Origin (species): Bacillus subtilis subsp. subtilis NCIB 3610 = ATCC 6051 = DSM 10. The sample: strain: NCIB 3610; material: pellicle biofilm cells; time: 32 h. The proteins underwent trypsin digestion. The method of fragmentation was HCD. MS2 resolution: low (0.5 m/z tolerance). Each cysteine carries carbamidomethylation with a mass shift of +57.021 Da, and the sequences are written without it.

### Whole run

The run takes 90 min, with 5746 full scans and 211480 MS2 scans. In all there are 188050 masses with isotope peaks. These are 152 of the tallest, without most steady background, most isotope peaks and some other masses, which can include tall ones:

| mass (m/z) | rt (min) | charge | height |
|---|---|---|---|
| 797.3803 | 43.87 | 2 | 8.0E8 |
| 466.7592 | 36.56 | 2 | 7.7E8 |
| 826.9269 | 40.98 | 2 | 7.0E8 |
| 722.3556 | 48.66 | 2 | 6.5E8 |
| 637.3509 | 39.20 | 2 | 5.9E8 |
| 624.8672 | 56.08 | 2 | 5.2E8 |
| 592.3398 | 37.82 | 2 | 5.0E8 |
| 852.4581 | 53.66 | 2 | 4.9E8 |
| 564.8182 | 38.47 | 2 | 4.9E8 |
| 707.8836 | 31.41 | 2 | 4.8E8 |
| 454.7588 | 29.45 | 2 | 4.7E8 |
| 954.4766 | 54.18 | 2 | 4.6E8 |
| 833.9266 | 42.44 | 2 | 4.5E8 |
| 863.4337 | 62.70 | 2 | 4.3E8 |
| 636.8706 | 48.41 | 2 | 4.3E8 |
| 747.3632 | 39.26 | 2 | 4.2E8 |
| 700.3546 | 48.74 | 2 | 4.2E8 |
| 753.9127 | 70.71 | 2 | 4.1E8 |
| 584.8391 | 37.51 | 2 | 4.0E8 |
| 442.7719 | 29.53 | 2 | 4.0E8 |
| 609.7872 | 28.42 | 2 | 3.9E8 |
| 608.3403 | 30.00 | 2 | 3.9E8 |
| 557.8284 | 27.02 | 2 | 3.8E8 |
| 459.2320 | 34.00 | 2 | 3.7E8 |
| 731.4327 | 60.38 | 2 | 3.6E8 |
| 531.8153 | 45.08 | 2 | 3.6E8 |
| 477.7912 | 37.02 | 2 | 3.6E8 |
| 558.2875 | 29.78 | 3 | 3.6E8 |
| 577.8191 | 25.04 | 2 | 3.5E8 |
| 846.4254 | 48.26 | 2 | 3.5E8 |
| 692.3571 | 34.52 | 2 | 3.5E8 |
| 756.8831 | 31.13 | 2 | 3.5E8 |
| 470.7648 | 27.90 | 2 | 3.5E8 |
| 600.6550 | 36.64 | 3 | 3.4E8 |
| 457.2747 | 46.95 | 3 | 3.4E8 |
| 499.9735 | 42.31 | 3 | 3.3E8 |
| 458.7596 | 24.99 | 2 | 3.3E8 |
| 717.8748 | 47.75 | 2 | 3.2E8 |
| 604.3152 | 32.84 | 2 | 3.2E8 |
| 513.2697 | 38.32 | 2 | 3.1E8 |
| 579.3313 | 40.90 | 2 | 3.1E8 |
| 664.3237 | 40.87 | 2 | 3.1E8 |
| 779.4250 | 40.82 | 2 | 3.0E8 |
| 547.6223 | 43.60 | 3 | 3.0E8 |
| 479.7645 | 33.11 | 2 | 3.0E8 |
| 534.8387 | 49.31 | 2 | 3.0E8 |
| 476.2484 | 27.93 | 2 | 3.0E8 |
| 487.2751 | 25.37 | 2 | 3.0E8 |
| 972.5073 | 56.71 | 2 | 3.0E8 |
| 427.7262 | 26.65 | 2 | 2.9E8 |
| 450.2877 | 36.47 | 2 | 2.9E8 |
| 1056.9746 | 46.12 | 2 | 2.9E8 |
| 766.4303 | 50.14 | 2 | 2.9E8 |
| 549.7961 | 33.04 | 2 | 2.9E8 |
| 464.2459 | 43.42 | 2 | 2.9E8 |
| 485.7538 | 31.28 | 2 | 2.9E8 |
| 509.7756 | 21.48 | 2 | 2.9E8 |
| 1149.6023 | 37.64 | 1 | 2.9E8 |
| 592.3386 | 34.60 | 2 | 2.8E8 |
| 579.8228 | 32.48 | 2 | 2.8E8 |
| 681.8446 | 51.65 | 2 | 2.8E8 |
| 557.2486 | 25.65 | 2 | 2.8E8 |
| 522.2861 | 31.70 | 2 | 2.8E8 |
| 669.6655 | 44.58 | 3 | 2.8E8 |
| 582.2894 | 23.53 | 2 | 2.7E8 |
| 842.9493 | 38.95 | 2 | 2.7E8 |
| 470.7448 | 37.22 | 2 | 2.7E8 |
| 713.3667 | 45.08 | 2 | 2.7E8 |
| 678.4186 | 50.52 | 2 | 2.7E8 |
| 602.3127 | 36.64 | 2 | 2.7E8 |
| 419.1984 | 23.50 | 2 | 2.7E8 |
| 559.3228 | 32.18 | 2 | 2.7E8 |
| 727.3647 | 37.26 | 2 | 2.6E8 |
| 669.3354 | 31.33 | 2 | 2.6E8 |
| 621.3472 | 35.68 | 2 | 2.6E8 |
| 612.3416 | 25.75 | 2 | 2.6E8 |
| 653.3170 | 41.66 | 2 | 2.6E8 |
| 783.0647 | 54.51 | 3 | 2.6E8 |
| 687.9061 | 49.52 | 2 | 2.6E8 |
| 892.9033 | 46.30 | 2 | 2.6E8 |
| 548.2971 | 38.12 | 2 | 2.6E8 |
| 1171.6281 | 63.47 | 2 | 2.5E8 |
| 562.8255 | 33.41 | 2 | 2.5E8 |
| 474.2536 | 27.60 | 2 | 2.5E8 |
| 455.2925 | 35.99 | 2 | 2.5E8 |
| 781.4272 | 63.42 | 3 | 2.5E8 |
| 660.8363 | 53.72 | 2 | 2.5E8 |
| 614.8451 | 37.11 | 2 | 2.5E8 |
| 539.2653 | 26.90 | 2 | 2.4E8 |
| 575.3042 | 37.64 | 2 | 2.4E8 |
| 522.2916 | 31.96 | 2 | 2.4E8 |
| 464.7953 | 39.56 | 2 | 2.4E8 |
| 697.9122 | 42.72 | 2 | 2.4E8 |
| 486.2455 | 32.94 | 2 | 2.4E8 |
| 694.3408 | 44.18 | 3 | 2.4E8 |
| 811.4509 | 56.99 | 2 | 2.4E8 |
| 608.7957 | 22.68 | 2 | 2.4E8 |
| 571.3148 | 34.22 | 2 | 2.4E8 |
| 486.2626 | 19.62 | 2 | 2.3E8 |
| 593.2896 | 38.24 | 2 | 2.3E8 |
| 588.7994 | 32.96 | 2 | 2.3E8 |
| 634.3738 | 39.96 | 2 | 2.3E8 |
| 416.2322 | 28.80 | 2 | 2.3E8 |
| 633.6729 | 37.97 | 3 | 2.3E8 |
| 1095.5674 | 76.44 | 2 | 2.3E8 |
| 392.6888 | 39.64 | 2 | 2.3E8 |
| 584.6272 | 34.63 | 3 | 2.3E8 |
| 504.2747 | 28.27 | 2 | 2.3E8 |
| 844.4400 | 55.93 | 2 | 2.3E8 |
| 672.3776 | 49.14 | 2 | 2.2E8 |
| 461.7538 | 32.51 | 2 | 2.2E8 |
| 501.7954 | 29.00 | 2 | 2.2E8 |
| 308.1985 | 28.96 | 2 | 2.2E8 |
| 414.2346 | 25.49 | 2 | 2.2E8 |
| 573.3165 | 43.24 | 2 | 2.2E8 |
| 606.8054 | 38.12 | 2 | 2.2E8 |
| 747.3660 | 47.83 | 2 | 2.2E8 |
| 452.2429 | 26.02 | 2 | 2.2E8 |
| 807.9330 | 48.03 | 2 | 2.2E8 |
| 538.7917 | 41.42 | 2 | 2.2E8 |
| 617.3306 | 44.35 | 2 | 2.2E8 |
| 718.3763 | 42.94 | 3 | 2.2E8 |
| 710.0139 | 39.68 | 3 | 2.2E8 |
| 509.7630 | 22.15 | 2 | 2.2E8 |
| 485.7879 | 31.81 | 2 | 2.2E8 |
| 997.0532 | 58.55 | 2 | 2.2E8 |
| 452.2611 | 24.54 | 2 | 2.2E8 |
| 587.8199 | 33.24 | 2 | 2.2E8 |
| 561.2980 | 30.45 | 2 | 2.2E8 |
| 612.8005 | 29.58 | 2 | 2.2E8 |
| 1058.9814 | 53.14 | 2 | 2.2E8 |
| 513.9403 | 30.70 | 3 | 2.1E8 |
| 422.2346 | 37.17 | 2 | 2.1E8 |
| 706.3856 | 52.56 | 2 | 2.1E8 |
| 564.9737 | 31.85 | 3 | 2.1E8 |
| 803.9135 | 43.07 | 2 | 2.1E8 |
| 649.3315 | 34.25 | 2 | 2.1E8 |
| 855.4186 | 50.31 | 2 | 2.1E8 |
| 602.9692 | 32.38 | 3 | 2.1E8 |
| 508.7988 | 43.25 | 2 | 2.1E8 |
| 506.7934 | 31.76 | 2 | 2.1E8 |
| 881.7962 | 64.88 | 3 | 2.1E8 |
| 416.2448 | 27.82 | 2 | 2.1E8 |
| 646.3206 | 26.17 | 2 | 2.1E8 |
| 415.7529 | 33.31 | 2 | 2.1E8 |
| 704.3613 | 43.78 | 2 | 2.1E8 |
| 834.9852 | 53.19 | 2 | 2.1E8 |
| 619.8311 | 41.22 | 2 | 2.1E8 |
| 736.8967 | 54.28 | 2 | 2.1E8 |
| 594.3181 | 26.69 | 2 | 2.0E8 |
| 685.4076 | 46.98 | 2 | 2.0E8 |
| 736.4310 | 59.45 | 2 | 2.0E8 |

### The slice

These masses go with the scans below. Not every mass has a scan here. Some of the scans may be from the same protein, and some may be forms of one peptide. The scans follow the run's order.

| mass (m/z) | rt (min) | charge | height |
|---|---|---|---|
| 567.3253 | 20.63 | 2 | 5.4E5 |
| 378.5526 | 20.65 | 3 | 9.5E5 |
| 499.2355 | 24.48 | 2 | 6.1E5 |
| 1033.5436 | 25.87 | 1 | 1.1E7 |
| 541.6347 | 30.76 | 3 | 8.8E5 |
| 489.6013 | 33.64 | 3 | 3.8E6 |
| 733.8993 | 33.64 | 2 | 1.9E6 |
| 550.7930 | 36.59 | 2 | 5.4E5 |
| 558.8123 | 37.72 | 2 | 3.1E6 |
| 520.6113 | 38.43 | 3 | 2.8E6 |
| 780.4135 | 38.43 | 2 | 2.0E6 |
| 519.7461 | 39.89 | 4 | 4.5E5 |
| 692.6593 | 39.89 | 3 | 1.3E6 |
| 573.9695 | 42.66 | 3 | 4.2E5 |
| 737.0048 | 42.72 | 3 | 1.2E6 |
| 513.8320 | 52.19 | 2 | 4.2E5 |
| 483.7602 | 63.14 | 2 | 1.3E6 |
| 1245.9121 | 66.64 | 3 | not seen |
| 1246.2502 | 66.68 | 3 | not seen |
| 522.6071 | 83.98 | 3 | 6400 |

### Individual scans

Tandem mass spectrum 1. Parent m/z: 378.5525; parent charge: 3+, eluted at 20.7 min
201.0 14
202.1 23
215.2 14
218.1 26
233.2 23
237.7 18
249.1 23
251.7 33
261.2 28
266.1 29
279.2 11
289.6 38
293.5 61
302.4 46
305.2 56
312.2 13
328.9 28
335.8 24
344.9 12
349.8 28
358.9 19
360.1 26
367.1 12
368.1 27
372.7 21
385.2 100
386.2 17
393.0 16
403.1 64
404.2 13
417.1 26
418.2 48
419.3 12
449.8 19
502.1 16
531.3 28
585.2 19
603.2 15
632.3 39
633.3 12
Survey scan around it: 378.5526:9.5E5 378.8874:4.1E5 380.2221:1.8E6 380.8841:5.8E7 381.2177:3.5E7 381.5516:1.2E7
Peak assignments:
218.1: y(2) +AK
305.2: y(3) +S
418.2: y(4) +L
531.3: y(5) +I
632.3: y(6) +T
403.1: b(3) +HQH
251.7: b(4)^2+ +V
603.2: b(5) +T
302.4: b(5)^2+
358.9: b(6)^2+ +I
201.0: y(2)-NH3
249.1: b(2)-NH3
585.2: b(5)-H2O
349.8: b(6)-H2O^2+
449.8: b(8)-H2O^2+
266.1: b(2) or y(5)^2+
372.7: precursor-H2O^3+
404.2: b(3) M+1
419.3: y(4) M+1
633.3: y(6) M+1
Top candidate: HQHVTILSAK [99%]
Protein: scyllo-inositol 2-dehydrogenase (NAD(+)) (iolX, P40332)

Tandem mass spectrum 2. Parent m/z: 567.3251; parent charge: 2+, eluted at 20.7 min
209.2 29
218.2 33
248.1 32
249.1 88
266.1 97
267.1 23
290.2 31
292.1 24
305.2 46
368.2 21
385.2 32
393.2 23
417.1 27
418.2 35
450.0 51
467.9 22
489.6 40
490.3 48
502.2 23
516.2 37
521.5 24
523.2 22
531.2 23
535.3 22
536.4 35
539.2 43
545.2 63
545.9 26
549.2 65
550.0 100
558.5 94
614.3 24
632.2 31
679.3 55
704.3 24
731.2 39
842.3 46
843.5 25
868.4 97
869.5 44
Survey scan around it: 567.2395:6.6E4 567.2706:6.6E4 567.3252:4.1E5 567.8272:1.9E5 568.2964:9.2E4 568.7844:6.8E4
Same neutral mass as scan 1, in a different charge state and at about the same time. The peaks in common include scan 1's y(2), y(3), y(4), y(5) and y(6).
Peak assignments:
218.2: y(2) +AK
305.2: y(3) +S
418.2: y(4) +L
531.2: y(5) +I
632.2: y(6) +T
731.2: y(7) +V
868.4: y(8) +H
266.1: b(2) +HQ
502.2: b(4) +HV
614.3: y(6)-H2O
248.1: b(2)-H2O
385.2: b(3)-H2O
558.5: precursor-H2O^2+
869.5: y(8) M+1
Top candidate: HQHVTILSAK [99%]
Protein: scyllo-inositol 2-dehydrogenase (NAD(+)) (iolX, P40332)

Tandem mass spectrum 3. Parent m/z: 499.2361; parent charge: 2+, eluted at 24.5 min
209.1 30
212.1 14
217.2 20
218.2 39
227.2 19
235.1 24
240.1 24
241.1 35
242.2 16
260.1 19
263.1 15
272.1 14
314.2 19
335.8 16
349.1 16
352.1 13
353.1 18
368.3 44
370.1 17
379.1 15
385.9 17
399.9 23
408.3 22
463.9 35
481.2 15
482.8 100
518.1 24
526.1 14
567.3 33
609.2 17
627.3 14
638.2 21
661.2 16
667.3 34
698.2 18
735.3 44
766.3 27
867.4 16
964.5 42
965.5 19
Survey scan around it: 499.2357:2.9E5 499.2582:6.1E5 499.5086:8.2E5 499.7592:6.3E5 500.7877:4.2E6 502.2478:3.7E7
Peak assignments:
218.2: y(2) +AK
567.3: y(5) +YAD
638.2: y(6) +A
735.3: y(7) +P
368.3: y(7)^2+
263.1: b(2) +FD
235.1: a(2)
Top candidate: FDPAYADAK [80%]; something else [20%]
Protein: scyllo-inositol 2-dehydrogenase (NAD(+)) (iolX, P40332), if the peptide is right

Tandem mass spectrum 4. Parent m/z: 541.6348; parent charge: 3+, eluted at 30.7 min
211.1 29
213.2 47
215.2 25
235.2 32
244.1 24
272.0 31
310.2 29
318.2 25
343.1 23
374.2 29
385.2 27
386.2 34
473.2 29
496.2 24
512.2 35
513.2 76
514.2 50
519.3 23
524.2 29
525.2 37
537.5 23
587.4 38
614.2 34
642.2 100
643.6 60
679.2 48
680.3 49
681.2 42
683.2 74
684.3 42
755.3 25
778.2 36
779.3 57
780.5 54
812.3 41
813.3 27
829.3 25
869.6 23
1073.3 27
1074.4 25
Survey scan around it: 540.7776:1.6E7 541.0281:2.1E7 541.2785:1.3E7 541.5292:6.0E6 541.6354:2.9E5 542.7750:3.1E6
Peak assignments:
310.2: y(2) +YK
473.2: y(3) +Y
683.2: y(5) +PI
385.2: b(3) +RID
513.2: b(5) +AG
642.2: b(6) +E
755.3: b(7) +I
812.3: b(8) +G
519.3: b(10)^2+ +KP
496.2: b(5)-NH3
684.3: y(5) M+1
813.3: b(8) M+1
Top candidate: RIDAGEIGKPIYYK [99%]
Protein: scyllo-inositol 2-dehydrogenase (NAD(+)) (iolX, P40332)

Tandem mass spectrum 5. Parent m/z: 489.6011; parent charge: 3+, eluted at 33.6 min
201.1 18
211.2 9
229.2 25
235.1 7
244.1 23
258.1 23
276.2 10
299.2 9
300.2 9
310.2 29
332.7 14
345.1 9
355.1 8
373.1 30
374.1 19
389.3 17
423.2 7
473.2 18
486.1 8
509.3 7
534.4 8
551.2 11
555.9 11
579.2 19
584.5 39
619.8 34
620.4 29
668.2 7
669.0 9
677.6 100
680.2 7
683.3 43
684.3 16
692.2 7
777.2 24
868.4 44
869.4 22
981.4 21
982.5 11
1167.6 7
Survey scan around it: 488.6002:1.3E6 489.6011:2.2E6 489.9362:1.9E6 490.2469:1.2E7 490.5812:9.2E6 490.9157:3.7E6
Compared with scan 4, the neutral mass is about 156.10 Da lighter. The peaks in common include that scan's y(2), y(3) and y(5). Shifted by that mass: scan 4's b(3) to 229.2 (b(2) here), b(6) to 486.1 (b(5) here).
Peak assignments:
310.2: y(2) +YK
473.2: y(3) +Y
683.3: y(5) +PI
868.4: y(7) +GK
981.4: y(8) +I
555.9: y(9)^2+ +E
1167.6: y(10) +G
584.5: y(10)^2+
619.8: y(11)^2+ +A
677.6: y(12)^2+ +D
229.2: b(2) +ID
486.1: b(5) +AGE
579.2: b(11)^2+
668.2: y(12)-H2O^2+
201.1: a(2)
300.2: b(6)^2+ or b(3)
684.3: y(5) M+1
869.4: y(7) M+1
982.5: y(8) M+1
Top candidate: IDAGEIGKPIYYK [99%]
Protein: scyllo-inositol 2-dehydrogenase (NAD(+)) (iolX, P40332)

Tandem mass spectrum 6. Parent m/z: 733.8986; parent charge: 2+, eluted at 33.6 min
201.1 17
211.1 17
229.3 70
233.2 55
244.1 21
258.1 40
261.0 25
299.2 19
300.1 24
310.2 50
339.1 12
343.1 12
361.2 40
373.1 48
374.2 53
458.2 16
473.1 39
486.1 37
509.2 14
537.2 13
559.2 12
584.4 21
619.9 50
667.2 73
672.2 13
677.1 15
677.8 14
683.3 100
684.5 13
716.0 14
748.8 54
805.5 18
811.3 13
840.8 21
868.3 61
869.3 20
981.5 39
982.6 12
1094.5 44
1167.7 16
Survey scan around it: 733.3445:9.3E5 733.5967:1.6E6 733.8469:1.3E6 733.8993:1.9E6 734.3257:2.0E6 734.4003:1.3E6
Same neutral mass as scan 5, at another charge and at about the same time. Shared peaks include scan 5's y(3), y(5), y(7), y(8), y(10), y(10)^2+, y(11)^2+ and y(12)^2+.
Peak assignments:
310.2: y(2) +YK
473.1: y(3) +Y
683.3: y(5) +PI
811.3: y(6) +K
868.3: y(7) +G
981.5: y(8) +I
1167.7: y(10) +GE
584.4: y(10)^2+
619.9: y(11)^2+ +A
677.8: y(12)^2+ +D
300.1: b(3) +IDA
486.1: b(5) +GE
211.1: b(2)-H2O
339.1: b(4)-H2O
201.1: a(2)
458.2: a(5)
684.5: y(5) M+1
869.3: y(7) M+1
982.6: y(8) M+1
Top candidate: IDAGEIGKPIYYK [99%]
Protein: scyllo-inositol 2-dehydrogenase (NAD(+)) (iolX, P40332)

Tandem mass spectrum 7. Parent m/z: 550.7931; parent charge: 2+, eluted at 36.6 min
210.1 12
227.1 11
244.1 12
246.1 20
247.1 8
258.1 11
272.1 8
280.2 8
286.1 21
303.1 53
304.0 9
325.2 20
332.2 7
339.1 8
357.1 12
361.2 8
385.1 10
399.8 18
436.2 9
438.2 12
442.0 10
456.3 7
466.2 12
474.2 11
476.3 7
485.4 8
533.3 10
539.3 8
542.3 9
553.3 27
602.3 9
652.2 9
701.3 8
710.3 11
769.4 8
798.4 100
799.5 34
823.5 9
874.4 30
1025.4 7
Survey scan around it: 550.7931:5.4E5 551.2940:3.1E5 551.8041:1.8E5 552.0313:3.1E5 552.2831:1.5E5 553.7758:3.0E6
Peak assignments:
246.1: y(2) +VK
361.2: y(3) +D
474.2: y(4) +L
602.3: y(5) +Q
701.3: y(6) +V
798.4: y(7) +P
399.8: y(7)^2+
303.1: b(3) +NGM
286.1: b(3)-NH3
799.5: y(7) M+1
Top candidate: NGMPVQLDVK [99%]
Protein: scyllo-inositol 2-dehydrogenase (NAD(+)) (iolX, P40332)

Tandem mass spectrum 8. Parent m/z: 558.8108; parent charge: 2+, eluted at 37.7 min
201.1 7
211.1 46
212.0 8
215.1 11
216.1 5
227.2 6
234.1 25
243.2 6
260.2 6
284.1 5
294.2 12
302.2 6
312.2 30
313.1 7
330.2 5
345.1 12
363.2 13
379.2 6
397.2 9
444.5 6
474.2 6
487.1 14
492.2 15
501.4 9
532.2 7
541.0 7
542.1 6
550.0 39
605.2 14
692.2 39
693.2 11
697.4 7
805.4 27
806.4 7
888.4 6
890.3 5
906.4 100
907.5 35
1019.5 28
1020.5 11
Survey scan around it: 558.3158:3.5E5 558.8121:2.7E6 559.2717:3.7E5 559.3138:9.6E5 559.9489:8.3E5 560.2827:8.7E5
Peak assignments:
234.1: y(2) +SK
363.2: y(3) +E
492.2: y(4) +E
605.2: y(5) +L
692.2: y(6) +S
805.4: y(7) +L
906.4: y(8) +T
1019.5: y(9) +L
211.1: b(2) +PL
312.2: b(3) +T
345.1: y(3)-H2O
474.2: y(4)-H2O
888.4: y(8)-H2O
501.4: y(9)-H2O^2+
284.1: a(3)
397.2: a(4)
294.2: b(3)-H2O or y(5)-H2O^2+
550.0: precursor-H2O^2+
693.2: y(6) M+1
806.4: y(7) M+1
907.5: y(8) M+1
1020.5: y(9) M+1
Top candidate: PLTLSLEESK [99%]
Protein: scyllo-inositol 2-dehydrogenase (NAD(+)) (iolX, P40332)

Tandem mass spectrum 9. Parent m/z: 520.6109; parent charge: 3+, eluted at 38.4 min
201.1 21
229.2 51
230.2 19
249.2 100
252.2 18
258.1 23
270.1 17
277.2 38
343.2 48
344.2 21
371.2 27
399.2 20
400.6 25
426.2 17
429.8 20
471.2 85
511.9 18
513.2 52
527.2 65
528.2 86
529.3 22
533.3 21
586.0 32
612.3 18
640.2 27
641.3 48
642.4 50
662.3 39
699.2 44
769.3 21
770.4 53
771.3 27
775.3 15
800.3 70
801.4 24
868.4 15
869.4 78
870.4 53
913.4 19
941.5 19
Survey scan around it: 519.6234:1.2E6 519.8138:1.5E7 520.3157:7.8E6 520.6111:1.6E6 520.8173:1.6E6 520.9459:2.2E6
Peak assignments:
426.2: y(4)
513.2: y(5) +S
612.3: y(6) +V
699.2: y(7) +S
800.3: y(8) +T
400.6: y(8)^2+
913.4: y(9) +I
586.0: y(12)^2+ +GAE
642.4: y(13)^2+ +L
277.2: b(2) +YL
249.2: a(2)
801.4: y(8) M+1
Top candidate: YLLGAEITSVSGHGR [99%]
Protein: scyllo-inositol 2-dehydrogenase (NAD(+)) (iolX, P40332)

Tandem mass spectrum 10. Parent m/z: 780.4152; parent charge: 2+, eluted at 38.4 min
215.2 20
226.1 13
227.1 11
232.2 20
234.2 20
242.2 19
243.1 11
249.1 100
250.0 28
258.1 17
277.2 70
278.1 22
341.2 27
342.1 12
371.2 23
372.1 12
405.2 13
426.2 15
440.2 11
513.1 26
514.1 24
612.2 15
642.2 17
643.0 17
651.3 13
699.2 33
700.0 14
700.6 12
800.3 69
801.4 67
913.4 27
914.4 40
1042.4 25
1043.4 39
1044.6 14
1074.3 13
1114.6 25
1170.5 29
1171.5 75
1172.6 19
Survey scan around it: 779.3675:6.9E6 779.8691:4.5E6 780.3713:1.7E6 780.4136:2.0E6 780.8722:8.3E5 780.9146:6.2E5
The same neutral mass as scan 9, at another charge and at about the same time. The peaks in common include that scan's b(2), y(4), y(5), y(6), y(7), y(8), y(9) and y(13)^2+.
Peak assignments:
426.2: y(4)
513.1: y(5) +S
612.2: y(6) +V
699.2: y(7) +S
800.3: y(8) +T
913.4: y(9) +I
1042.4: y(10) +E
1170.5: y(12) +GA
642.2: y(13)^2+ +L
277.2: b(2) +YL
341.2: y(7)-H2O^2+
249.1: a(2)
Top candidate: YLLGAEITSVSGHGR [99%]
Protein: scyllo-inositol 2-dehydrogenase (NAD(+)) (iolX, P40332)

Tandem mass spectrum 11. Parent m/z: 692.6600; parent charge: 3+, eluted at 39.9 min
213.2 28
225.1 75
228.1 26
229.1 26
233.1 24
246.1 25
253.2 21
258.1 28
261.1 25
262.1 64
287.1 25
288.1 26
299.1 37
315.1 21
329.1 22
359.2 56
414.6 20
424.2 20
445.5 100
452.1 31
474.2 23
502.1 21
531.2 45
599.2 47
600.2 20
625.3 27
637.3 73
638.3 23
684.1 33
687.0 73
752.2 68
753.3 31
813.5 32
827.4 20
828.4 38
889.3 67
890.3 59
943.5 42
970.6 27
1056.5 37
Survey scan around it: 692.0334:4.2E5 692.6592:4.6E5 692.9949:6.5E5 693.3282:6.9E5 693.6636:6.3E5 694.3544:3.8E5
Peak assignments:
246.1: y(2) +AR
359.2: y(3) +I
474.2: y(4) +D
637.3: y(5) +Y
752.2: y(6) +D
889.3: y(7) +H
625.3: y(10)^2+ +CSI
225.1: b(2) +HS
452.1: b(5) +GGI
599.2: b(6) +F
827.4: b(8) +ID
414.6: b(8)^2+
228.1: y(2)-H2O
424.2: a(5)
600.2: b(6) M+1
638.3: y(5) M+1
753.3: y(6) M+1
Top candidate: HSGGIFIDCSIHDYDIAR [99%]
Protein: scyllo-inositol 2-dehydrogenase (NAD(+)) (iolX, P40332)

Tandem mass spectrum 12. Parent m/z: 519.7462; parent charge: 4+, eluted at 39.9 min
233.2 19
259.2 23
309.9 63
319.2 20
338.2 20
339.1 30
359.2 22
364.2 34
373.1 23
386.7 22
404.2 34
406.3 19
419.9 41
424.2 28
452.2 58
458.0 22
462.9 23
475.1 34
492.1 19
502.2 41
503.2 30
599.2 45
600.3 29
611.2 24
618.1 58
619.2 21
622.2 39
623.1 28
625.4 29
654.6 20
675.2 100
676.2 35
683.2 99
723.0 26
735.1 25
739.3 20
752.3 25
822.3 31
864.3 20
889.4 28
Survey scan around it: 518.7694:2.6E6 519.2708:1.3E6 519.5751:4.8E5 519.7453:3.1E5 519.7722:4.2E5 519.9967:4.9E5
Same neutral mass as scan 11, at another charge and at about the same time. Recurring here: that scan's b(5), y(3), y(6), y(7) and y(10)^2+.
Peak assignments:
359.2: y(3) +IAR
319.2: y(5)^2+ +YD
752.3: y(6) +D
889.4: y(7) +H
364.2: y(9)^3+ +SI
625.4: y(10)^2+ +C
683.2: y(11)^2+ +D
739.3: y(12)^2+ +I
618.1: y(16)^3+
339.1: b(4)
452.2: b(5) +I
611.2: b(16)^3+
424.2: a(5)
599.2: b(6) or y(15)^3+
Top candidate: HSGGIFIDCSIHDYDIAR [99%]
Protein: scyllo-inositol 2-dehydrogenase (NAD(+)) (iolX, P40332)

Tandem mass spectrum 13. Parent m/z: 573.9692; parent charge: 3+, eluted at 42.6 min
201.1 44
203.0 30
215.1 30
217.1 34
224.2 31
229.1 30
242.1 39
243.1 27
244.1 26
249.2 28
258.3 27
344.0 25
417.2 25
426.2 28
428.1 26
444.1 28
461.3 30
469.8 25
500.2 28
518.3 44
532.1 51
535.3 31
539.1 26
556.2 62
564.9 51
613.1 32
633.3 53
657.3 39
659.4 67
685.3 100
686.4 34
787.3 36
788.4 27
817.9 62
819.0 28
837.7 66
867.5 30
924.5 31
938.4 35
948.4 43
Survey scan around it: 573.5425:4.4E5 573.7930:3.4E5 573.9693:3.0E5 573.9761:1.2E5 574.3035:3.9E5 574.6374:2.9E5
Peak assignments:
532.1: y(4)
633.3: y(5) +T
938.4: y(8) +TGF
469.8: y(8)^2+
518.3: y(9)^2+ +P
258.3: b(5)^2+
685.3: b(7) +GI
659.4: b(13)^2+
686.4: b(7) M+1
Top candidate: KGDITGIPTGFTELDR [90%]
Protein: Replicative DNA helicase DnaC (dnaC, P37469)

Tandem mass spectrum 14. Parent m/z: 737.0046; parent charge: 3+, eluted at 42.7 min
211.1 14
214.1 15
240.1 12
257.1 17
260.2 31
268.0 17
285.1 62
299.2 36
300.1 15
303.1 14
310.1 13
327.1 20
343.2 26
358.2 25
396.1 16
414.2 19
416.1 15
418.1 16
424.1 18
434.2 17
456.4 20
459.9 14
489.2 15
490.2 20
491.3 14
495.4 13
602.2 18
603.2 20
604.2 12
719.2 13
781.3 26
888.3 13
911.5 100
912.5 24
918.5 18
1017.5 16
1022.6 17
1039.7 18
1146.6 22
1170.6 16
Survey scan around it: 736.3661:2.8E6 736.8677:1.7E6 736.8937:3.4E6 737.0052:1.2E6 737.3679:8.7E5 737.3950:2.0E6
Peak assignments:
434.2: y(3) +CVR
781.3: y(6) +FAE
918.5: y(7) +H
459.9: y(7)^2+
285.1: b(2) +FH
414.2: b(3) +E
888.3: b(14)^2+
416.1: y(3)-H2O
1022.6: y(16)-H2O^2+
257.1: a(2) or y(2)-NH3
Top candidate: FHEAYCLELQHFAECVR [90%]
Protein: scyllo-inositol 2-dehydrogenase (NAD(+)) (iolX, P40332)

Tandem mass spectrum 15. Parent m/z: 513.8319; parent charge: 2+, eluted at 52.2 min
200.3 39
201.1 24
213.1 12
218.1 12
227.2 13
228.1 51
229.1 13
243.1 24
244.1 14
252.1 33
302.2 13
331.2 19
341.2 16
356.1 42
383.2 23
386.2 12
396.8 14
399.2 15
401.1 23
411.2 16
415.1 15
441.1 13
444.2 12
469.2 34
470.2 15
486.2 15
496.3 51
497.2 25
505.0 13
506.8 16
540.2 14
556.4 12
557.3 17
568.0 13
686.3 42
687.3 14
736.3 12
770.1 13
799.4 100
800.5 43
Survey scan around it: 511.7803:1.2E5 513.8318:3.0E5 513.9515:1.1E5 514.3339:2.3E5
Peak assignments:
218.1: y(2) +AK
331.2: y(3) +I
444.2: y(4) +I
557.3: y(5) +I
686.3: y(6) +E
799.4: y(7) +I
228.1: b(2) +NI
341.2: b(3) +I
505.0: precursor-H2O^2+
687.3: y(6) M+1
800.5: y(7) M+1
Top candidate: NIIEIIIAK [99%]
Protein: Replicative DNA helicase DnaC (dnaC, P37469)

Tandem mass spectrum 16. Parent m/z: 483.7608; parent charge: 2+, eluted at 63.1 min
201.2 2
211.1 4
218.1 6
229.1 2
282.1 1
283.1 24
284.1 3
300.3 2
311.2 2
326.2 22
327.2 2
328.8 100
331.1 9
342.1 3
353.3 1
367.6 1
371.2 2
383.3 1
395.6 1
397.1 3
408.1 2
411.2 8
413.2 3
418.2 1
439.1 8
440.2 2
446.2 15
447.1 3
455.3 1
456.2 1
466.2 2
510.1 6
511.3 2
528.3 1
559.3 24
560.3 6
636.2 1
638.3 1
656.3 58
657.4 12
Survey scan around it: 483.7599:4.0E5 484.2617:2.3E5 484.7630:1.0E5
Peak assignments:
439.1: y(3) +EYK
300.3: b(3) +IVS
413.2: b(4) +I
440.2: y(3) M+1
Top candidate: IVSIDEYK [50%]; something else [50%]
Protein: Uncharacterized protein (P5658_17935, A0AC61YWL4), if the peptide is right

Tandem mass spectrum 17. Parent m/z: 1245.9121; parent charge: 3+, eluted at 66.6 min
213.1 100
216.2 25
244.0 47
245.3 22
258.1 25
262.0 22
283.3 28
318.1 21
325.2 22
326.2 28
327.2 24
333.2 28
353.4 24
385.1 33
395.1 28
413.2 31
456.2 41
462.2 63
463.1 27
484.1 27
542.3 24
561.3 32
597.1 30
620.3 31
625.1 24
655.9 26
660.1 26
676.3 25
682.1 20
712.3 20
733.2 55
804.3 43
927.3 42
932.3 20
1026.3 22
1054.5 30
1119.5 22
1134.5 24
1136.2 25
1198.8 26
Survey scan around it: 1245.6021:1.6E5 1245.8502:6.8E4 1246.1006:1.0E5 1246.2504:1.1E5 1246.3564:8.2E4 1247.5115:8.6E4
Peak assignments:
333.2: y(3) +ASR
462.2: y(4) +E
561.3: y(5) +V
676.3: y(6) +D
733.2: y(7) +G
804.3: y(8) +A
932.3: y(10) +GA
1134.5: y(12) +DS
Top candidate: ILNNPFMEQYGDVDQALTYIEFDSGAAGDVEASR [90%]
Protein: scyllo-inositol 2-dehydrogenase (NAD(+)) (iolX, P40332)

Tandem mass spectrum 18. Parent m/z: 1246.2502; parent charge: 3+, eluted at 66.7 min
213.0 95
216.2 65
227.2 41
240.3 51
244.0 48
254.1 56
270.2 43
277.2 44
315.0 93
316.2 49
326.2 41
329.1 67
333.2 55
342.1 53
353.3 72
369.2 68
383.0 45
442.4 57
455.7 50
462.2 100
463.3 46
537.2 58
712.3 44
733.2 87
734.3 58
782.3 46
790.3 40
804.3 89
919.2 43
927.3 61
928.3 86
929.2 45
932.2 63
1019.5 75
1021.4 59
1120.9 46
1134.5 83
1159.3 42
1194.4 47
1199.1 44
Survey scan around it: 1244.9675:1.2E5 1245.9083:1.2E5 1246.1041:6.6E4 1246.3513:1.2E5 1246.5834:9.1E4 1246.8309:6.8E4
Peak assignments:
333.2: y(3) +ASR
462.2: y(4) +E
733.2: y(7) +GDV
804.3: y(8) +A
932.2: y(10) +GA
1019.5: y(11) +S
1134.5: y(12) +D
227.2: b(2) +IL
Top candidate: ILNNPFMEQYGDVDQALTYIEFDSGAAGDVEASR at M+1 [75%]; ILN(deam)NPFMEQYGDVDQALTYIEFDSGAAGDVEASR [10%]; something else [15%]
The extra dalton could be deamidation or an isotope peak.
Protein: scyllo-inositol 2-dehydrogenase (NAD(+)) (iolX, P40332)

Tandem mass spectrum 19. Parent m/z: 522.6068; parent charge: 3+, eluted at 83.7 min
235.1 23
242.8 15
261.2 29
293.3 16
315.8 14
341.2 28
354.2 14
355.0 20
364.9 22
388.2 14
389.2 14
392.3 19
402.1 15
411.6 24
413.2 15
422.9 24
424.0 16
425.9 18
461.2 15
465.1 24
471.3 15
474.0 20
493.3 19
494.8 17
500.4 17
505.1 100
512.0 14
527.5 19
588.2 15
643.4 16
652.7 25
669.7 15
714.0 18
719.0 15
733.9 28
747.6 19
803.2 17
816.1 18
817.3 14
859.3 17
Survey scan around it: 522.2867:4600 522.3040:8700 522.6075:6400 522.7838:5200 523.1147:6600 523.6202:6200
Peak assignments: -
Top candidate: none found

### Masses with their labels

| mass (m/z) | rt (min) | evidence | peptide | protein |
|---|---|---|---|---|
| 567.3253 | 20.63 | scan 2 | HQHVTILSAK | iolX |
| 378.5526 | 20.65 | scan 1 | HQHVTILSAK | iolX |
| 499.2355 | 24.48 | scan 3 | FDPAYADAK (uncertain) | iolX, if the peptide is right |
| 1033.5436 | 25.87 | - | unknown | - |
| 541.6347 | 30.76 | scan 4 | RIDAGEIGKPIYYK | iolX |
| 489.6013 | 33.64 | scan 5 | IDAGEIGKPIYYK | iolX |
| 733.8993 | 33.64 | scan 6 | IDAGEIGKPIYYK | iolX |
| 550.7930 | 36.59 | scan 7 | NGMPVQLDVK | iolX |
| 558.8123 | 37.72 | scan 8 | PLTLSLEESK | iolX |
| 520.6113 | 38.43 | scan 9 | YLLGAEITSVSGHGR | iolX |
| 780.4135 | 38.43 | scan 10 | YLLGAEITSVSGHGR | iolX |
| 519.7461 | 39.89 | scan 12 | HSGGIFIDCSIHDYDIAR | iolX |
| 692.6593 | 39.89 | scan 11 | HSGGIFIDCSIHDYDIAR | iolX |
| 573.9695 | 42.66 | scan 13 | KGDITGIPTGFTELDR | dnaC |
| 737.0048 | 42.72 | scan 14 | FHEAYCLELQHFAECVR | iolX |
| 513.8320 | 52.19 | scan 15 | NIIEIIIAK | dnaC |
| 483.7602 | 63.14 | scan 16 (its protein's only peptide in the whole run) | IVSIDEYK (uncertain) | Uncharacterized protein (A0AC61YWL4), if the peptide is right (rests on one peptide) |
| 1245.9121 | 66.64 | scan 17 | ILNNPFMEQYGDVDQALTYIEFDSGAAGDVEASR | iolX |
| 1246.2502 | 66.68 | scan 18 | ILNNPFMEQYGDVDQALTYIEFDSGAAGDVEASR at M+1 (uncertain) | iolX |
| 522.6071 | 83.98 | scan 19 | unknown | - |

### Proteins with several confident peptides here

- Scans 1, 2, 4, 5, 6, 7, 8, 9, 10, 11, 12, 14, 17 and 18: 9 peptides of scyllo-inositol 2-dehydrogenase (NAD(+)) (iolX, P40332). These scans cover residues 99-108, 139-152, 168-234, 260-269, 283-299 and 327-336 of its 342 residues. Scan 3 may belong here too.
- Scans 13 and 15: 2 peptides of Replicative DNA helicase DnaC (dnaC, P37469). These scans cover residues 180-195 and 410-418 of its 454 residues.